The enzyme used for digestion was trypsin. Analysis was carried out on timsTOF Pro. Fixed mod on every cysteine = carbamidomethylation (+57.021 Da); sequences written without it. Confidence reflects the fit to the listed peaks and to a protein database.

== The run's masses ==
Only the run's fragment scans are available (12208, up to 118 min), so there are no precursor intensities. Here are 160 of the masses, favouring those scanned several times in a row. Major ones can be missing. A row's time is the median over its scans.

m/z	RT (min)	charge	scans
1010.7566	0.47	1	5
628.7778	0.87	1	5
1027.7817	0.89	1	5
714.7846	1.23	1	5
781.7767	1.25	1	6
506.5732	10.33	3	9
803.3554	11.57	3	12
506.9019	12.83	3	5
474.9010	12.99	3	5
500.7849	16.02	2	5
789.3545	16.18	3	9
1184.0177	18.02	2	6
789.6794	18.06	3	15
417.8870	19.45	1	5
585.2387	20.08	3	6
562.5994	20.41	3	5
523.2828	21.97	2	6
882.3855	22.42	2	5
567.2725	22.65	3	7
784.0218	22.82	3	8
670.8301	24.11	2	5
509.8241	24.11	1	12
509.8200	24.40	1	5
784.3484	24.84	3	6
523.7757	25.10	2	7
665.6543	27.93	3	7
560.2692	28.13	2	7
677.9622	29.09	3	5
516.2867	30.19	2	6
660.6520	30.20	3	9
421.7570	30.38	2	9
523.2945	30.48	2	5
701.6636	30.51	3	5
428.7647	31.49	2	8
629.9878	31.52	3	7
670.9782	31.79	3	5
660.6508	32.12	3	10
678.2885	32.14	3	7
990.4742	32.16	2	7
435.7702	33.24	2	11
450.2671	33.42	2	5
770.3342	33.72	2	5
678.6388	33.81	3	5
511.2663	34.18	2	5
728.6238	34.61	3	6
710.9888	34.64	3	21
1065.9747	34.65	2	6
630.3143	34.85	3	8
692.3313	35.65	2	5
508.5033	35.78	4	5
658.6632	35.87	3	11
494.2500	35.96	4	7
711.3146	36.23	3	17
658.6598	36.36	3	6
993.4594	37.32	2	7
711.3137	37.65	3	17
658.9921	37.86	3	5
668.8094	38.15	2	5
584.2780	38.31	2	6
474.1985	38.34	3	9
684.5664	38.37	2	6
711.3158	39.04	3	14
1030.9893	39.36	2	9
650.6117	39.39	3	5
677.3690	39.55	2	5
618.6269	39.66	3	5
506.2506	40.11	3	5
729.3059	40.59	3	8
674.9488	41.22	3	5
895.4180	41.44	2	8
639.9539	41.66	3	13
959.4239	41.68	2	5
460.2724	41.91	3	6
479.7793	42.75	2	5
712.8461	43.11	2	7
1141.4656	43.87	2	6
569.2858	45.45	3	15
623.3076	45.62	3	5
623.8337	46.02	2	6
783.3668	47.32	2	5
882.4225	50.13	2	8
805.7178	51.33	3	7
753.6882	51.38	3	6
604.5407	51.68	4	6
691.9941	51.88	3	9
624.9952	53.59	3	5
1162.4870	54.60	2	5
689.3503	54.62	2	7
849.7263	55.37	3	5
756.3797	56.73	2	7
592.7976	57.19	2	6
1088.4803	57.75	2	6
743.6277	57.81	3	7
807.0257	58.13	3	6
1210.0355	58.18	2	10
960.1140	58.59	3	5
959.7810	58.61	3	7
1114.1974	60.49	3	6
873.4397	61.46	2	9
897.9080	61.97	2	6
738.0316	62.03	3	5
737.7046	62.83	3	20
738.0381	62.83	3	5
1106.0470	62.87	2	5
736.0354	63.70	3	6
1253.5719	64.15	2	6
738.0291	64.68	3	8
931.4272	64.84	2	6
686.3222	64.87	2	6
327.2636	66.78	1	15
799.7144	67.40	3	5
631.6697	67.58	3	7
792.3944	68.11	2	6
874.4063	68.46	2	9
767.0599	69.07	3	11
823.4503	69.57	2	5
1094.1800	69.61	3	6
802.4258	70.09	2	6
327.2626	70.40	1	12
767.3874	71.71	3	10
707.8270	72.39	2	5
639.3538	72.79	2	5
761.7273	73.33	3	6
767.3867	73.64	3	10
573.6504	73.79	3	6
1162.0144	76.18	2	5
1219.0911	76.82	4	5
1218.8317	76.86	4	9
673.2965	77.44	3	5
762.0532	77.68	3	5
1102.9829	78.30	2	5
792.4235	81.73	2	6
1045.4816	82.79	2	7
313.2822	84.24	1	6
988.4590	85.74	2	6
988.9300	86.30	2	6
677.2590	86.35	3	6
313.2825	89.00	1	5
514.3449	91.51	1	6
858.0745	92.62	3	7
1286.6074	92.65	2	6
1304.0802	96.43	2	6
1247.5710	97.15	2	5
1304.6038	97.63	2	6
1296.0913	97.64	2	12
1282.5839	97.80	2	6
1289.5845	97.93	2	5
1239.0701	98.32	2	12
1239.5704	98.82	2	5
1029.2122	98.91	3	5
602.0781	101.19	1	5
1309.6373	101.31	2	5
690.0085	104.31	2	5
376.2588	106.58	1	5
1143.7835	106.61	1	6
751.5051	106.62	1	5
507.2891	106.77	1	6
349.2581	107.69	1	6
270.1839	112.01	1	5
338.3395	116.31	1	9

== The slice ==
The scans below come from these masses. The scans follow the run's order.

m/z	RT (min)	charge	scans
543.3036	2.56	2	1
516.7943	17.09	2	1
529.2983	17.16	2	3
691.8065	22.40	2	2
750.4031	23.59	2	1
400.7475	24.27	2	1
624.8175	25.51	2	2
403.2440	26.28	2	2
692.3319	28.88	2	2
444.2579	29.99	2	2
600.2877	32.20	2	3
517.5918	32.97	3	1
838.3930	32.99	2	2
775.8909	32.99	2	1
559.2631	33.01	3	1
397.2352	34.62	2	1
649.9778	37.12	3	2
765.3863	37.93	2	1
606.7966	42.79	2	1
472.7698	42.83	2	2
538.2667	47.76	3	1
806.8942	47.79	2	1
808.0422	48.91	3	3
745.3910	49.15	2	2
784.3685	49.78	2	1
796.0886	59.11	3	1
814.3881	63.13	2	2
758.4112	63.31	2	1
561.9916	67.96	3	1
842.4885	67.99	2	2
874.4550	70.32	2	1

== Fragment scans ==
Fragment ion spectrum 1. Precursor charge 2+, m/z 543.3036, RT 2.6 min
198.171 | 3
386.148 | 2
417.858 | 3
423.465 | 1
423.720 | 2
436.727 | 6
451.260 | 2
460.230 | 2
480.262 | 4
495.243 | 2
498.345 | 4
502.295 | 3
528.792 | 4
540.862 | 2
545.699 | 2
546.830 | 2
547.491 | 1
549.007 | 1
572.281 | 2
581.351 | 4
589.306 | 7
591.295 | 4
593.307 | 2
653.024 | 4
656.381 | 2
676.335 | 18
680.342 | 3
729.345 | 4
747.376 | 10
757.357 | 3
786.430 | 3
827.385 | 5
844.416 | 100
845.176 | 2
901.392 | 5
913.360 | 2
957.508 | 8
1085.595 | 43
Top hit: KLPASQQASR
Reliability: very high, 99%
Peak identities: 572.281: y5-17, 589.306: y5, 676.335: y6, 747.376: y7, 827.385: y8-17, 844.416: y8, 957.508: y9

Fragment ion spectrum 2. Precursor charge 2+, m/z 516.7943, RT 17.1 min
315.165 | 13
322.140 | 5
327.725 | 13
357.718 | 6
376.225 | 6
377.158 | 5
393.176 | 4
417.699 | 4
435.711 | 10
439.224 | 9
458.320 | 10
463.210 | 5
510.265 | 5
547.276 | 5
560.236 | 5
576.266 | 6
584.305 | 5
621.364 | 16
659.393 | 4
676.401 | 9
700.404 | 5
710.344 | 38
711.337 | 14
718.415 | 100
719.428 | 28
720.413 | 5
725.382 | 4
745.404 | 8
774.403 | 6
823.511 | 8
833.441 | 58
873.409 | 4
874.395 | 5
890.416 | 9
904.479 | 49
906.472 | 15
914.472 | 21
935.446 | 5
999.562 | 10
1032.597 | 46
Top hit: KADPYVIAR
Reliability: very high, 99%
Peak identities: 315.165: b3, 621.364: y5, 718.415: y6, 833.441: y7, 904.479: y8

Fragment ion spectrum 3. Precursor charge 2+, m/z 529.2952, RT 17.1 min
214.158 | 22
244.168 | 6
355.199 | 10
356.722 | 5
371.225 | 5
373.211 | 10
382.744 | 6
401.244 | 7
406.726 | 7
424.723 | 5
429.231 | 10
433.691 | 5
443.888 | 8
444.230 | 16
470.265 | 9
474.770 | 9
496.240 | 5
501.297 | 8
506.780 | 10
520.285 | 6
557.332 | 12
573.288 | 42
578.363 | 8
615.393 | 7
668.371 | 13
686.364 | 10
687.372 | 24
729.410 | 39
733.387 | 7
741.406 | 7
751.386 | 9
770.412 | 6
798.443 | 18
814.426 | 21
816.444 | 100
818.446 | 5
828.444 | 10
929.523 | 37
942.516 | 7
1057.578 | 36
Top hit: no peptide assigned

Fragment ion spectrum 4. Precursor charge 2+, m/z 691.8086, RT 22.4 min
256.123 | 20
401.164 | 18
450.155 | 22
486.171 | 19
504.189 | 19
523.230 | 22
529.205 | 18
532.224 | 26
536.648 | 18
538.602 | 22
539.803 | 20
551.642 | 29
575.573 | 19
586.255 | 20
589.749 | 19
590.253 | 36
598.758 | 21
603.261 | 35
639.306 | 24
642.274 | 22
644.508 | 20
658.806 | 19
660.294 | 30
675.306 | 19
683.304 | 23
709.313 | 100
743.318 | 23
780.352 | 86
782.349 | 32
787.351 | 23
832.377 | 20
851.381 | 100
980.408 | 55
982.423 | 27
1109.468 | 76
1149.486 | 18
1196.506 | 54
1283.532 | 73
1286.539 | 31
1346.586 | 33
Top hit: VSSEEAAWSSN[Deamidated]SK
Reliability: high, 90%
Peak identities: 401.164: int EEAA, 523.230: y5, 532.224: b5, 589.749: y11-18(2+), 590.253: y11-17(2+), 598.758: y11(2+), 603.261: b6, 642.274: y12(2+), 683.304: p-17(2+), 709.313: y6, 780.352: y7, 851.381: y8, 1109.468: y10, 1149.486: b11, 1196.506: y11, 1283.532: y12

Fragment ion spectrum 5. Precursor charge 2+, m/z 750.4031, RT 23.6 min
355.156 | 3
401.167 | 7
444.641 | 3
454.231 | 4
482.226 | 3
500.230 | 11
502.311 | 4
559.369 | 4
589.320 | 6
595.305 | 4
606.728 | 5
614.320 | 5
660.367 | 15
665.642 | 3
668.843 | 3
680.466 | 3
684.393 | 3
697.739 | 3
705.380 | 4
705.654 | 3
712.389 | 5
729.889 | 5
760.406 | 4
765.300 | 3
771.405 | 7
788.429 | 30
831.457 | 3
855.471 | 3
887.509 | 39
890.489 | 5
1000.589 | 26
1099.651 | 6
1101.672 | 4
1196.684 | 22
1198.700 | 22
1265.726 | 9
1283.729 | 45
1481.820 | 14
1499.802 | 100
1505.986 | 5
Top hit: TDSPVIVQASAGARK
Reliability: very high, 98%
Peak identities: 401.167: b4, 482.226: b5-18, 500.230: b5, 502.311: y5, 595.305: b6-18, 660.367: y7, 668.843: b14-17(2+), 684.393: a7, 712.389: b7, 771.405: y8-17, 788.429: y8, 887.509: y9, 1000.589: y10, 1099.651: y11, 1265.726: y13-18, 1283.729: y13

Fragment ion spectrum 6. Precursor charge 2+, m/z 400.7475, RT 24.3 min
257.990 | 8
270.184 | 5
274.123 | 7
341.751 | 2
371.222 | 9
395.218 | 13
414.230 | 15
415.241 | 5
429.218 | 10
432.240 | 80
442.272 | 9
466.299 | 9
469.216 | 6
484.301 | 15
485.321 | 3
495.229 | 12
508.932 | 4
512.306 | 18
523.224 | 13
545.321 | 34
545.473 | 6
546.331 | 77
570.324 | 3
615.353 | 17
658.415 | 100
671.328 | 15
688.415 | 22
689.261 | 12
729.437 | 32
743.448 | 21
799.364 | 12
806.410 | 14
Top hit: AAIIEGVK
Reliability: high, 95%
Peak identities: 414.230: y4-18, 432.240: y4, 545.321: y5, 658.415: y6, 729.437: y7

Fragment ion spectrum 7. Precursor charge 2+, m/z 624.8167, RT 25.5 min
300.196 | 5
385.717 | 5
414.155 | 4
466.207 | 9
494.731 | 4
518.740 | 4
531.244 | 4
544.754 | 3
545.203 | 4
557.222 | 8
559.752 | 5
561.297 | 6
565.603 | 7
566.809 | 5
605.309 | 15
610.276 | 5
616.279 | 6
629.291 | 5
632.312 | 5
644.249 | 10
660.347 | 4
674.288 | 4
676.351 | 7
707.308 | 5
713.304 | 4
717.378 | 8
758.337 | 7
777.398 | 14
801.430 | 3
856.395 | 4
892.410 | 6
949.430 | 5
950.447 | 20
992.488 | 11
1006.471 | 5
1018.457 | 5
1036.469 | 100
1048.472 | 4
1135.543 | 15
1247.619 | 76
Top hit: IVSGDTAETLDK
Reliability: very high, 99%
Peak identities: 300.196: b3, 518.740: y10(2+), 559.752: y11-17(2+), 605.309: y5, 676.351: y6, 777.398: y7, 856.395: b9-18, 892.410: y8, 949.430: y9, 1018.457: y10-18, 1036.469: y10, 1135.543: y11

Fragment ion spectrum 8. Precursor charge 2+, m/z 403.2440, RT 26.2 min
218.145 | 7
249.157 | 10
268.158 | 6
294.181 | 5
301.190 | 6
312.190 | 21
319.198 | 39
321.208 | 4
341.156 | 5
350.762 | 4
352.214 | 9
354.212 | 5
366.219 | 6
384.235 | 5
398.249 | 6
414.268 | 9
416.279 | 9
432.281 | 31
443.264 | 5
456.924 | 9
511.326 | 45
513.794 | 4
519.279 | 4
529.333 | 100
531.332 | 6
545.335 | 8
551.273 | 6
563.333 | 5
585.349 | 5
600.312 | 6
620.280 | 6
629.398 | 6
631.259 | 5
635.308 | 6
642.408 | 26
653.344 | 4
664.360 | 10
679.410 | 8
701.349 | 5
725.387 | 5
Top hit: YIPLTAK
Reliability: very high, 98%
Peak identities: 249.157: a2, 294.181: int PLT-18, 301.190: y3-18, 312.190: int PLT, 319.198: y3, 414.268: y4-18, 432.281: y4, 511.326: y5-18, 529.333: y5, 642.408: y6

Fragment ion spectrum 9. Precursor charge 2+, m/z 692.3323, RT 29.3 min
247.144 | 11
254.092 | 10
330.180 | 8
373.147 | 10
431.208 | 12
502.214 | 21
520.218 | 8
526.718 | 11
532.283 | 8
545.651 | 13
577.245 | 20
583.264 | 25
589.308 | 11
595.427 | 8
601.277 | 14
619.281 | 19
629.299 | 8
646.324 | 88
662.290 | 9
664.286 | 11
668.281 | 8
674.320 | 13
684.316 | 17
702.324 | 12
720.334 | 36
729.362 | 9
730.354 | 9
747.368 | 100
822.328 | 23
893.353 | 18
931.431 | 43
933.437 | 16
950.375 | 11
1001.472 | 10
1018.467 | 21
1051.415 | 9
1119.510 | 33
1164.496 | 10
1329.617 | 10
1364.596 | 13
Top hit: none found

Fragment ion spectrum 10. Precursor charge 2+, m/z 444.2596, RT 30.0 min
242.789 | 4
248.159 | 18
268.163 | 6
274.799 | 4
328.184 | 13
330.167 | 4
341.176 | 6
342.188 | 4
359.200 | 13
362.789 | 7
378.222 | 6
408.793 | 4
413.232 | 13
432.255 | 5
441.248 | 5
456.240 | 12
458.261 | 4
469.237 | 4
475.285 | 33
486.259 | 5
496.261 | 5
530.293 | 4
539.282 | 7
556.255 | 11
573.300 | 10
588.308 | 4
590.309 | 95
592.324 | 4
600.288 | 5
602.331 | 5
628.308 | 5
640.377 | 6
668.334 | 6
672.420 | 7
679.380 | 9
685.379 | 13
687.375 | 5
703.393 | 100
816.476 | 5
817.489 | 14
Top hit: ALIDVQTK
Reliability: very high, 99%
Peak identities: 248.159: y2, 328.184: int IDV, 413.232: b4, 456.240: int IDVQ, 458.261: y4-17, 475.285: y4, 590.309: y5, 685.379: y6-18, 703.393: y6, 816.476: y7

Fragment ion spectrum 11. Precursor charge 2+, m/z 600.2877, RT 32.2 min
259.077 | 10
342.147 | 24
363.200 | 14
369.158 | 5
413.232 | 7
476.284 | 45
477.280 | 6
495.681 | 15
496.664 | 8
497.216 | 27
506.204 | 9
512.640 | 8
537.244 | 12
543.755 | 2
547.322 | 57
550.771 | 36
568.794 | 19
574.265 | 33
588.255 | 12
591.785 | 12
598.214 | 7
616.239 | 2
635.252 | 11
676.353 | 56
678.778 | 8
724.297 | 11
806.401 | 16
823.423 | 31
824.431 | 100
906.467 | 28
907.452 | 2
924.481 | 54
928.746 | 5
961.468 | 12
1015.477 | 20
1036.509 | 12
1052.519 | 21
Top hit: M[Oxidation]QTFEAITSR
Reliability: very high, 99%
Peak identities: 259.077: b2-17, 363.200: y3, 476.284: y4, 506.204: b4-18, 547.322: y5, 591.785: p-17(2+), 635.252: b5-18, 676.353: y6, 724.297: b6, 806.401: y7-17, 823.423: y7, 906.467: y8-18, 907.452: y8-17, 924.481: y8, 961.468: b9-64

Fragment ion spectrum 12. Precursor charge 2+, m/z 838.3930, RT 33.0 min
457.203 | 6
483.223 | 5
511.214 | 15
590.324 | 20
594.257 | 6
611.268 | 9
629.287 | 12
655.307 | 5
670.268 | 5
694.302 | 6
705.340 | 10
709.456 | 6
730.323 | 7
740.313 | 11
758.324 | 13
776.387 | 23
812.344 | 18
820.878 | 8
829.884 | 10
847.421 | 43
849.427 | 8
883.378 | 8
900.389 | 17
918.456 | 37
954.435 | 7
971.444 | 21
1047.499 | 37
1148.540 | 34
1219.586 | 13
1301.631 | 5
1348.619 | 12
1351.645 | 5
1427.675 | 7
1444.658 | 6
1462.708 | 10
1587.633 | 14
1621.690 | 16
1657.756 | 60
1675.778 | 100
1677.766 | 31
Top hit: GGVNEATEAAADSQSIR
Reliability: very high, 99%
Peak identities: 457.203: b5, 511.214: b6-17, 590.324: y5, 611.268: b7-18, 629.287: b7, 705.340: y6, 740.313: b8-18, 758.324: b8, 776.387: y7, 812.344: b9-17, 829.884: p-17(2+), 847.421: y8, 883.378: b10-17, 900.389: b10, 918.456: y9, 971.444: b11, 1047.499: y10, 1148.540: y11, 1219.586: y12, 1348.619: y13, 1444.658: y14-18, 1675.778: p

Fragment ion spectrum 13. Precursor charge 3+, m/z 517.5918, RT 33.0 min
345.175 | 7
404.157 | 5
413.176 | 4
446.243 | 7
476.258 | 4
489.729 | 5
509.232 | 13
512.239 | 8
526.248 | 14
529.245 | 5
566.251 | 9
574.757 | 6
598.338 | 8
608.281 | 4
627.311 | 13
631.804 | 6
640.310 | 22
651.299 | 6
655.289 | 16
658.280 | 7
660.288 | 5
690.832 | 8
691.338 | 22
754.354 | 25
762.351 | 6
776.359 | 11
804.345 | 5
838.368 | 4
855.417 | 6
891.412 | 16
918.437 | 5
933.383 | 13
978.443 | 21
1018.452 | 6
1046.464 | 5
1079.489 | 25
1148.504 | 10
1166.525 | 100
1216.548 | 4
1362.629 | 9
Top hit: GITISTSHVEYESK
Reliability: very high, 99%
Peak identities: 345.175: y3-18, 413.176: int STSH, 489.729: y8(2+), 509.232: y4-17, 526.248: y4, 574.757: y10-18(2+), 631.804: y11-17(2+), 640.310: y11(2+), 655.289: y5, 690.832: y12(2+), 754.354: y6, 891.412: y7, 978.443: y8, 1079.489: y9, 1148.504: y10-18, 1166.525: y10, 1362.629: y12-18

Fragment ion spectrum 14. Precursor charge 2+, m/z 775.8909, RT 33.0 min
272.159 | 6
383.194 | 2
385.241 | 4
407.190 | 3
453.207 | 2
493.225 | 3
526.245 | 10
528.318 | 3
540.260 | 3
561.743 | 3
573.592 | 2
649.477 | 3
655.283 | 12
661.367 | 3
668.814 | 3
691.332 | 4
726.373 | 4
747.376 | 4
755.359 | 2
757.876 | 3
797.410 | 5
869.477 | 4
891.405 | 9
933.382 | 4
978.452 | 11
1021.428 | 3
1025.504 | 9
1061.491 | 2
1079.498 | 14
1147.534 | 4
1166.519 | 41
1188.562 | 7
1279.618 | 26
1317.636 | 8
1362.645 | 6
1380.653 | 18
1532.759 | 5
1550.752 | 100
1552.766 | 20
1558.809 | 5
Same neutral mass as scan 13, at another charge and at about the same time. Shared peaks include that scan's y4, y5, y7, y8, y9 and y10.
Top hit: GITISTSHVEYESK
Reliability: very high, 99%
Peak identities: 272.159: b3, 385.241: b4, 453.207: int SHVE, 526.245: y4, 540.260: y9(2+), 655.283: y5, 747.376: y13(2+), 797.410: b8, 891.405: y7, 978.452: y8, 1025.504: b10, 1061.491: y9-18, 1079.498: y9, 1166.519: y10, 1188.562: b11, 1279.618: y11, 1317.636: b12, 1362.645: y12-18, 1380.653: y12, 1550.752: p

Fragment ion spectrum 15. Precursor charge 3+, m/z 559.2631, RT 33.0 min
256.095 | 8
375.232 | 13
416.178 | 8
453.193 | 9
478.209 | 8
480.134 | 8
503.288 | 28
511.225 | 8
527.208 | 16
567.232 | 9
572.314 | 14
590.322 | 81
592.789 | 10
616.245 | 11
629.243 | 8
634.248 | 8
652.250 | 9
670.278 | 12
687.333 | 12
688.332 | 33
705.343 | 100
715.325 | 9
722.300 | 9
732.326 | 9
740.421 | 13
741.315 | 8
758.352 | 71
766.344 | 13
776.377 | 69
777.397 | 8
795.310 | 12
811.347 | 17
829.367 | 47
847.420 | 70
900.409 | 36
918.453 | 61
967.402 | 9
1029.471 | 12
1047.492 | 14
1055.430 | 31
Same neutral mass as scan 12, in a different charge state and at about the same time. Recurring here: scan 12's b10, y5, y6, y7, y8, y9 and y10.
Top hit: GGVNEATEAAADSQSIR
Reliability: very high, 99%
Peak identities: 375.232: y3, 503.288: y4, 572.314: y5-18, 590.322: y5, 687.333: y6-18, 688.332: y6-17, 705.343: y6, 741.315: b8-17, 776.377: y7, 811.347: b9-18, 829.367: b9, 847.420: y8, 900.409: b10, 918.453: y9, 1029.471: y10-18, 1047.492: y10

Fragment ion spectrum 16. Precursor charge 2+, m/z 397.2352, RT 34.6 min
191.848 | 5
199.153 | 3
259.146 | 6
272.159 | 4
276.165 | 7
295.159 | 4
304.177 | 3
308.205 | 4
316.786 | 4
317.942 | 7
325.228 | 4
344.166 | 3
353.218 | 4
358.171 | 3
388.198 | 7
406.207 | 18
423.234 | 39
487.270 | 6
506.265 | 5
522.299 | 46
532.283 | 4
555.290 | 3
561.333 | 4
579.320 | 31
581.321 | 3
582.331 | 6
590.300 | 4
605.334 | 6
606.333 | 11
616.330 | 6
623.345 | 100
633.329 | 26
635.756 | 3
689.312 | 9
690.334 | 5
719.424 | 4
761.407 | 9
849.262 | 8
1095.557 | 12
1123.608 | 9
Top hit: GLTVFTR
Reliability: high, 90%
Peak identities: 272.159: b3, 276.165: y2, 353.218: b4-18, 406.207: y3-17, 423.234: y3, 522.299: y4, 605.334: y5-18, 623.345: y5

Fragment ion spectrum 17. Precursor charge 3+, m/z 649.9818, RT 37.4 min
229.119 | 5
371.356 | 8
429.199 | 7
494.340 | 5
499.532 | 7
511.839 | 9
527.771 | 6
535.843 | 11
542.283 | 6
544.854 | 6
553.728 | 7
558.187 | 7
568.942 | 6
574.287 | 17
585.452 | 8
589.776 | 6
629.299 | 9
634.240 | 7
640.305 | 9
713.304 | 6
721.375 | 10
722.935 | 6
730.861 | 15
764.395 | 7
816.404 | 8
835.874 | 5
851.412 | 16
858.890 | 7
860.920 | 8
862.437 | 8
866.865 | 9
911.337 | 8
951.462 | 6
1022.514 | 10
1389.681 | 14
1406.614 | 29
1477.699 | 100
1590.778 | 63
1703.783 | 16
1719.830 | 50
Top hit: DLELAQEQAVANM[Oxidation]RESK
Reliability: high, 90%
Peak identities: 229.119: b2, 542.283: b5, 851.412: y7, 1477.699: y13, 1590.778: y14, 1719.830: y15

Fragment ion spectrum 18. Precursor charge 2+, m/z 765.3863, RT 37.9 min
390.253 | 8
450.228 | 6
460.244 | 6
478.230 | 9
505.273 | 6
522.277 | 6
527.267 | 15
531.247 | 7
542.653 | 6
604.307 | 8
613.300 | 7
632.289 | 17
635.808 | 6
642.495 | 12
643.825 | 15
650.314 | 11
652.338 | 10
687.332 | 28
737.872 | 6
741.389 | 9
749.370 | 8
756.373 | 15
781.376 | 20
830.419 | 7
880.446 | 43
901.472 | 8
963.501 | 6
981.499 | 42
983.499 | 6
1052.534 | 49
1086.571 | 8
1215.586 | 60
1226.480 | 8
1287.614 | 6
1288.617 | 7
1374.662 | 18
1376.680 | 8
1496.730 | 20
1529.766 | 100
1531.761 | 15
Top hit: GVSAYATVEFDSRK
Reliability: very high, 99%
Peak identities: 390.253: y3, 478.230: b5, 505.273: y4, 531.247: b6-18, 643.825: y11(2+), 650.314: b7, 652.338: y5, 687.332: y12(2+), 749.370: b8, 756.373: p-18(2+), 781.376: y6, 880.446: y7, 963.501: y8-18, 981.499: y8, 1052.534: y9, 1215.586: y10

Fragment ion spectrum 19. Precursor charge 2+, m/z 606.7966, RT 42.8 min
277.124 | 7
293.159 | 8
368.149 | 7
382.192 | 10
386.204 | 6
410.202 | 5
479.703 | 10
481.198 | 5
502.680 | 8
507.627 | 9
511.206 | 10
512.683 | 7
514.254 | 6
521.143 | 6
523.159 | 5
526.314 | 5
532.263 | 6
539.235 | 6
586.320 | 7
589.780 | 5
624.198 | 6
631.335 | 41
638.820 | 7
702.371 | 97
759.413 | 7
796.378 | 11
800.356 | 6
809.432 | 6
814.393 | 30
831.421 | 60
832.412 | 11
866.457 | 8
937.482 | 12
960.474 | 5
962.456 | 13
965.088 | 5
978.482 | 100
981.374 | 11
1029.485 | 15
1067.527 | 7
Top hit: SFFEAVQQEK
Reliability: very high, 99%
Peak identities: 386.204: y3-18, 511.206: b4, 514.254: y4-18, 532.263: y4, 631.335: y5, 702.371: y6, 814.393: y7-17, 831.421: y7, 960.474: y8-18, 978.482: y8

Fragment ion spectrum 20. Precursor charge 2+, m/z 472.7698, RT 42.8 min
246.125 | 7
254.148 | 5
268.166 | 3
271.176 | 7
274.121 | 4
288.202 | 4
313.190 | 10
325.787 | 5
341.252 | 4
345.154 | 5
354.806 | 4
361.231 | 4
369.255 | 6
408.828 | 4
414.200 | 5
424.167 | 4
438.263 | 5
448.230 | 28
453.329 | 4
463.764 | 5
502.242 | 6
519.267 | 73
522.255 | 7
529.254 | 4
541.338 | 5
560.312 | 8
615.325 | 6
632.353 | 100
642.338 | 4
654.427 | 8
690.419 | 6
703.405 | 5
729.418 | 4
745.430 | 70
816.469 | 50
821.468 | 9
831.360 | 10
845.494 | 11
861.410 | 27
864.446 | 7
Top hit: GAALIACLR
Reliability: very high, 99%
Peak identities: 246.125: int CL-28, 271.176: y2-17, 274.121: int CL, 288.202: y2, 313.190: b4, 345.154: int IAC, 448.230: y3, 463.764: p-18(2+), 502.242: y4-17, 519.267: y4, 615.325: y5-17, 632.353: y5, 745.430: y6, 816.469: y7

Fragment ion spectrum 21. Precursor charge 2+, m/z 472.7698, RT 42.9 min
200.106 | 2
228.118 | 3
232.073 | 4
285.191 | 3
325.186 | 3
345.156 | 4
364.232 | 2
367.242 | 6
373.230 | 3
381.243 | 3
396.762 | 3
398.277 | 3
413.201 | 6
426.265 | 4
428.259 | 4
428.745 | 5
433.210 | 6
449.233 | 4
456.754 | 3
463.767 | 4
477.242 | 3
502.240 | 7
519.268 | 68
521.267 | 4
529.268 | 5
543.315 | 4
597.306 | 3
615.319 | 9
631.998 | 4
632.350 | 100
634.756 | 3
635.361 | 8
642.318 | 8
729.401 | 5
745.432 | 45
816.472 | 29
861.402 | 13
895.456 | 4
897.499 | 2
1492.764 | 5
Same precursor as scan 20 and at about the same time. The peaks in common include scan 20's y4, y5, y6 and y7.
Top hit: GAALIACLR
Reliability: very high, 99%
Peak identities: 200.106: b3, 232.073: int AC, 345.156: int IAC, 373.230: y6(2+), 398.277: a5, 426.265: b5, 463.767: p-18(2+), 502.240: y4-17, 519.268: y4, 615.319: y5-17, 632.350: y5, 745.432: y6, 816.472: y7

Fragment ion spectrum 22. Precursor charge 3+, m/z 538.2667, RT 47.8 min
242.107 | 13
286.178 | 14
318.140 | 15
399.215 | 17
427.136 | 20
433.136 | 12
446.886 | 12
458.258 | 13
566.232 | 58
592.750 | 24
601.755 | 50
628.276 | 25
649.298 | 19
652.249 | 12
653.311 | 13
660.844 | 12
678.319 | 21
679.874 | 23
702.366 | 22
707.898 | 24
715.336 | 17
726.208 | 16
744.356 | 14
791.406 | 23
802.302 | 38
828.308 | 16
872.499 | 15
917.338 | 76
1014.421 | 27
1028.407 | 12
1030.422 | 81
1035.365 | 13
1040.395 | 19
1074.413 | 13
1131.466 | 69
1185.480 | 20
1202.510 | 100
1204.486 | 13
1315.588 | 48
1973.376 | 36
Top hit: ALIIATLDDCEHNK
Reliability: high, 90%
Peak identities: 427.136: int CEH, 566.232: y9(2+), 592.750: y10-18(2+), 601.755: y10(2+), 649.298: y11-18(2+), 802.302: y6, 917.338: y7, 1030.422: y8, 1131.466: y9, 1185.480: y10-17, 1202.510: y10, 1315.588: y11

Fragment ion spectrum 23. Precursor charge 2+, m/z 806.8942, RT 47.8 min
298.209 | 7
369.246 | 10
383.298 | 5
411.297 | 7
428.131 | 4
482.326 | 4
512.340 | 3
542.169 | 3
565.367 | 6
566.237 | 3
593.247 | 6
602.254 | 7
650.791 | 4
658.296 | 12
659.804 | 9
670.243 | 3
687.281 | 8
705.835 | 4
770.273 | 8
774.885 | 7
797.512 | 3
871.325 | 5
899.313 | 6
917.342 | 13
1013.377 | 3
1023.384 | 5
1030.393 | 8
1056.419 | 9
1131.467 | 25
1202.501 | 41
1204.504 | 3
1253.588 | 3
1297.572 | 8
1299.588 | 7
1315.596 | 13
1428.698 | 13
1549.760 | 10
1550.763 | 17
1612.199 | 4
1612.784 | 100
The same neutral mass as scan 22, at another charge and at about the same time. Recurring here: scan 22's y7, y9, y9(2+), y10 and y11.
Top hit: ALIIATLDDCEHNK
Reliability: high, 90%
Peak identities: 298.209: b3, 383.298: a4, 411.297: b4, 482.326: b5, 565.367: b6-18, 566.237: y9(2+), 593.247: y10-17(2+), 658.296: y11(2+), 687.281: y5, 705.835: y12-18(2+), 899.313: y7-18, 917.342: y7, 1013.377: y8-17, 1131.467: y9, 1202.501: y10, 1297.572: y11-18, 1315.596: y11, 1428.698: y12, 1612.784: p

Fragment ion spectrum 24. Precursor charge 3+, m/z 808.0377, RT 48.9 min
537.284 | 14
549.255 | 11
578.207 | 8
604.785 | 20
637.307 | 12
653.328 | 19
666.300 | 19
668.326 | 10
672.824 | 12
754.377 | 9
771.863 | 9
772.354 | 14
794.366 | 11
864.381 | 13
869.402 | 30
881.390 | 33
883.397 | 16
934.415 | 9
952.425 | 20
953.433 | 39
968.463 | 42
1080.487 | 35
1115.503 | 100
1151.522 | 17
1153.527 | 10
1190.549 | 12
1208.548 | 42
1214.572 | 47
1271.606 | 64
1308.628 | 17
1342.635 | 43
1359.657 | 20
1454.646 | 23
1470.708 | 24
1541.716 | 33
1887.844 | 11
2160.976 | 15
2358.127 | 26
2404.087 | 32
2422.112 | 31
Top hit: RGNPLDTDVM[Oxidation]VGAQASQEQFDK
Reliability: very high, 99%
Peak identities: 549.255: b10-18(2+), 604.785: y11(2+), 653.328: b6, 666.300: y5, 754.377: b7, 794.366: y6, 864.381: y7-17, 869.402: b8, 881.390: y7, 934.415: y8-18, 952.425: y8, 968.463: b9, 1080.487: y9, 1115.503: b10, 1151.522: y10, 1190.549: y11-18, 1208.548: y11, 1214.572: b11, 1271.606: b12, 1342.635: b13, 1454.646: y13, 1470.708: b14, 1541.716: b15, 2160.976: b20, 2422.112: p

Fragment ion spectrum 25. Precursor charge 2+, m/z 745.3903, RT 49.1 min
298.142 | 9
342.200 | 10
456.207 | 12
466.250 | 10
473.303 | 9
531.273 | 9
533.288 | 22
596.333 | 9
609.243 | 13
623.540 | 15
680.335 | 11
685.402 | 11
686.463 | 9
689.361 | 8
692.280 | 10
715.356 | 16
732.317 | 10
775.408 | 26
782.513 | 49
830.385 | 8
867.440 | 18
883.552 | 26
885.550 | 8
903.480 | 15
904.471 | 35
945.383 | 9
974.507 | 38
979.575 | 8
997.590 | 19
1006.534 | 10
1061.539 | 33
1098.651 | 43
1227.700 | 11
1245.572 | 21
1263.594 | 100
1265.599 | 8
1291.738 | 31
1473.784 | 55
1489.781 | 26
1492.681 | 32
Top hit: LIDSSAQEIVDTAK
Reliability: very high, 99%
Peak identities: 342.200: b3, 531.273: y10(2+), 533.288: y5, 680.335: y13-17(2+), 715.356: b7, 775.408: y7, 974.507: y9, 1061.539: y10, 1263.594: y12

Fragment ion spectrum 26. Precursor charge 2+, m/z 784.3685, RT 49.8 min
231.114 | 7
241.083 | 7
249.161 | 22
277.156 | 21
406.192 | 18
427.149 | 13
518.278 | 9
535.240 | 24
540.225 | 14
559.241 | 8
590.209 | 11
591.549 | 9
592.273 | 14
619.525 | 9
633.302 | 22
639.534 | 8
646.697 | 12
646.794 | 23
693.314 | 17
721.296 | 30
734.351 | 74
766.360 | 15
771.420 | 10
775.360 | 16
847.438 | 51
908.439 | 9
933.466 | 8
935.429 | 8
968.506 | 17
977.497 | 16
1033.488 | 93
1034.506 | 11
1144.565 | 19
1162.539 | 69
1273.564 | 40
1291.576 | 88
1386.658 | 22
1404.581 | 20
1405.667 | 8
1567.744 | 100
Top hit: YLEEGELTDEEIK
Reliability: very high, 99%
Peak identities: 249.161: a2, 277.156: b2, 406.192: b3, 518.278: y4, 535.240: b4, 633.302: y5, 721.296: b6, 734.351: y6, 775.360: p-18(2+), 847.438: y7, 935.429: b8, 1033.488: y9, 1162.539: y10, 1273.564: y11-18, 1291.576: y11, 1386.658: y12-18

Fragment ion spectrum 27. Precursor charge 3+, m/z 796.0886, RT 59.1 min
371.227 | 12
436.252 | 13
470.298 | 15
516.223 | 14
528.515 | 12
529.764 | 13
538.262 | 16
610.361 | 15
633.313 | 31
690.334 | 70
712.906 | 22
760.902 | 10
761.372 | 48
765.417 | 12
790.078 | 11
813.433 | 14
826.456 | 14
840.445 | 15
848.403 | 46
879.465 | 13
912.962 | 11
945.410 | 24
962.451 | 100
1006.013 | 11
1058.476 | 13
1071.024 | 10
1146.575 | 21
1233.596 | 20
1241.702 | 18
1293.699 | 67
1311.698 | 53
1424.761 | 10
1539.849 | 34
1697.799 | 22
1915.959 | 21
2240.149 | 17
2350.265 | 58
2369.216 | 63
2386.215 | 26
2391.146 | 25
Top hit: VKLEPTN[Deamidated]GISISAINSAGSGENVK
Reliability: high, 95%
Peak identities: 371.227: int KLE, 470.298: b4, 529.764: y11-17(2+), 538.262: y11(2+), 633.313: y6, 690.334: y7, 712.906: b14(2+), 760.902: b15-18(2+), 761.372: y8, 765.417: b7-18, 790.078: p-18(3+), 813.433: b16(2+), 840.445: b8, 848.403: y9, 945.410: y10-17, 962.451: y10, 1071.024: b22(2+), 1146.575: y12, 1233.596: y13, 1293.699: b13-18, 1311.698: b13, 1424.761: b14, 2240.149: b23, 2386.215: p

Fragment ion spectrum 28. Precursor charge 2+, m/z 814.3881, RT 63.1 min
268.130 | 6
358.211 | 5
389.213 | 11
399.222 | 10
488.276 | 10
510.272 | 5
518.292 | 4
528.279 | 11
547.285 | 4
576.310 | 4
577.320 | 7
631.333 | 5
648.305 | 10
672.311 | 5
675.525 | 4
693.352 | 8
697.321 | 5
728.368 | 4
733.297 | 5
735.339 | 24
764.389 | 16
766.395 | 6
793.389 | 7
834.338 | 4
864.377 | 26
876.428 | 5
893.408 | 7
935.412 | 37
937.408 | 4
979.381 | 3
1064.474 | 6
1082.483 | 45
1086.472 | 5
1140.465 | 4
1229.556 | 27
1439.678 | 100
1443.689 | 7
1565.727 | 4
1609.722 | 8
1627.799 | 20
Top hit: TSPLFFAESCVGQGK
Reliability: very high, 99%
Peak identities: 268.130: b3-18, 358.211: int PLF, 389.213: y4, 399.222: b4, 488.276: y5, 528.279: b5-18, 576.310: int PLFFA, 648.305: y6, 693.352: b6, 735.339: y7, 764.389: b7, 864.377: y8, 935.412: y9, 1064.474: y10-18, 1082.483: y10, 1229.556: y11, 1439.678: y13

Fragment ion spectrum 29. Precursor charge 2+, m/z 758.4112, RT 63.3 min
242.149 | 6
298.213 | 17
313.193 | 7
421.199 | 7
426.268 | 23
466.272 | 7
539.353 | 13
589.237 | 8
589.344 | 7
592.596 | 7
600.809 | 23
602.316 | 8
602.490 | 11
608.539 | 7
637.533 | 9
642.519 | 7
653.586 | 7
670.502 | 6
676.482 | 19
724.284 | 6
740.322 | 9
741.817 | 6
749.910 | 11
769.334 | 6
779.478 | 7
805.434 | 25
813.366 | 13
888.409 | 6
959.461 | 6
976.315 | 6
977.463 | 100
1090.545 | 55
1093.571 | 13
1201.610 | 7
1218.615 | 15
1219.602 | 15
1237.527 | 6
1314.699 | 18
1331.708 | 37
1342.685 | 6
Top hit: ALLQIGDTDTVIEK
Reliability: high, 90%
Peak identities: 242.149: int LQ, 298.213: b3, 426.268: b4, 539.353: b5, 589.344: y5, 600.809: y11-18(2+), 749.910: p-17(2+), 805.434: y7, 959.461: y9-18, 977.463: y9, 1090.545: y10, 1201.610: y11-17, 1218.615: y11, 1314.699: y12-17, 1331.708: y12

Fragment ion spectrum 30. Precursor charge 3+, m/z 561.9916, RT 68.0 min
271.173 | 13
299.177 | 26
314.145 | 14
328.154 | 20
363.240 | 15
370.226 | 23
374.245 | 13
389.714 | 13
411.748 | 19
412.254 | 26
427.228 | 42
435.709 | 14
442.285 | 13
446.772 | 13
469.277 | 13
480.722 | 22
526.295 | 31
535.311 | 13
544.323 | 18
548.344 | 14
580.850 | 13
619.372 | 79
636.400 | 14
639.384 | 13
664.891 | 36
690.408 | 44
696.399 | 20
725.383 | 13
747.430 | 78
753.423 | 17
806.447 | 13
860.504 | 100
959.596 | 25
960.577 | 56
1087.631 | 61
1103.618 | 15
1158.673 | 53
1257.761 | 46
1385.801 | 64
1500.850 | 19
Top hit: GAGIGAVAGAVLGAAVSSKK
Reliability: very high, 99%
Peak identities: 427.228: b6, 526.295: b7, 535.311: y12-18(2+), 544.323: y12(2+), 548.344: y5, 619.372: y6, 664.891: y15(2+), 690.408: y7, 725.383: b10, 747.430: y8, 806.447: b11-18, 860.504: y9, 959.596: y10, 1087.631: y12, 1158.673: y13, 1257.761: y14, 1385.801: y16

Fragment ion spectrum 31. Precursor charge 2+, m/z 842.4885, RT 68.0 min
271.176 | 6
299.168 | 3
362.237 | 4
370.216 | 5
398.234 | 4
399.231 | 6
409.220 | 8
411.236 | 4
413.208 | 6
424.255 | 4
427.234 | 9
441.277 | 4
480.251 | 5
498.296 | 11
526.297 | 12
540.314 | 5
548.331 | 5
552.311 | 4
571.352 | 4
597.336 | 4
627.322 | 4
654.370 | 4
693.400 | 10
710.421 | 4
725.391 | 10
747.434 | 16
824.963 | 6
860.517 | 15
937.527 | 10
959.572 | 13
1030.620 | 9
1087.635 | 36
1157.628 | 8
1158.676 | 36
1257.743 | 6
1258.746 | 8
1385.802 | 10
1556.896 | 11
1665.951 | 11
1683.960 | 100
The same neutral mass as scan 30, in a different charge state and at about the same time. Recurring here: that scan's b10, y5, y8, y9, y12, y13, y14 and y16.
Top hit: GAGIGAVAGAVLGAAVSSKK
Reliability: very high, 99%
Peak identities: 271.176: a4, 299.168: b4, 362.237: y3, 399.231: a6, 409.220: b6-18, 427.234: b6, 526.297: b7, 548.331: y5, 597.336: b8, 693.400: y16(2+), 725.391: b10, 747.434: y8, 860.517: y9, 937.527: b12, 959.572: y10, 1030.620: y11, 1087.635: y12, 1158.676: y13, 1257.743: y14, 1258.746: y14 isotope, 1385.802: y16, 1683.960: p

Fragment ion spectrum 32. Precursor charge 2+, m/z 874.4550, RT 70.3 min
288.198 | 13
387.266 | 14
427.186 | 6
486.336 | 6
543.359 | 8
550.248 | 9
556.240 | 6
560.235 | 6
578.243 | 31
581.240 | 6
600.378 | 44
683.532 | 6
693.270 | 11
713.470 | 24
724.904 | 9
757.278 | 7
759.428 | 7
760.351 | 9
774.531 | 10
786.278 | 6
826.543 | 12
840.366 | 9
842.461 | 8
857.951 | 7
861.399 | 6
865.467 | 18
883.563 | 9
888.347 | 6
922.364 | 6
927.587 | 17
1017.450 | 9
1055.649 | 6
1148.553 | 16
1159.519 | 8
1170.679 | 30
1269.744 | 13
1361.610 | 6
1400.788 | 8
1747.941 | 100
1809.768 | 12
Top hit: M[Oxidation]TTEVDQTILGGVVIR
Reliability: very high, 99%
Peak identities: 288.198: y2, 387.266: y3, 486.336: y4, 543.359: y5, 550.248: a5, 560.235: b5-18, 578.243: b5, 600.378: y6, 693.270: b6, 713.470: y7, 826.543: y8, 842.461: p-64(2+), 865.467: p-18(2+), 922.364: b8, 927.587: y9, 1017.450: b9-18, 1055.649: y10, 1148.553: b10, 1170.679: y11, 1269.744: y12

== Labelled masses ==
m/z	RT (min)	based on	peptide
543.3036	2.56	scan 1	KLPASQQASR
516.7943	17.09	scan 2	KADPYVIAR
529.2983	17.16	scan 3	unknown
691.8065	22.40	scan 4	VSSEEAAWSSN[Deamidated]SK
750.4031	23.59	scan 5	TDSPVIVQASAGARK
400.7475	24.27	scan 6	AAIIEGVK
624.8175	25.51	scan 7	IVSGDTAETLDK
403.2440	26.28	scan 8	YIPLTAK
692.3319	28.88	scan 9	unknown
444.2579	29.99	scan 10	ALIDVQTK
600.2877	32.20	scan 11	M[Oxidation]QTFEAITSR
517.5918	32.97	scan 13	GITISTSHVEYESK
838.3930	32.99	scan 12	GGVNEATEAAADSQSIR
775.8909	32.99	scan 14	GITISTSHVEYESK
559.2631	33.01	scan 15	GGVNEATEAAADSQSIR
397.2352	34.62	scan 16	GLTVFTR
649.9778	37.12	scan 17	DLELAQEQAVANM[Oxidation]RESK
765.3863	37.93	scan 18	GVSAYATVEFDSRK
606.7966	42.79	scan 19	SFFEAVQQEK
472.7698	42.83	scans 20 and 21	GAALIACLR
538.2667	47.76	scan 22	ALIIATLDDCEHNK
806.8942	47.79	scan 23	ALIIATLDDCEHNK
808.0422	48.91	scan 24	RGNPLDTDVM[Oxidation]VGAQASQEQFDK
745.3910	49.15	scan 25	LIDSSAQEIVDTAK
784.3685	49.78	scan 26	YLEEGELTDEEIK
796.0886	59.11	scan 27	VKLEPTN[Deamidated]GISISAINSAGSGENVK
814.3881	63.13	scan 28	TSPLFFAESCVGQGK
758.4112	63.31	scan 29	ALLQIGDTDTVIEK
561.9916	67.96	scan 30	GAGIGAVAGAVLGAAVSSKK
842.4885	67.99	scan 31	GAGIGAVAGAVLGAAVSSKK
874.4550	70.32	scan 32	M[Oxidation]TTEVDQTILGGVVIR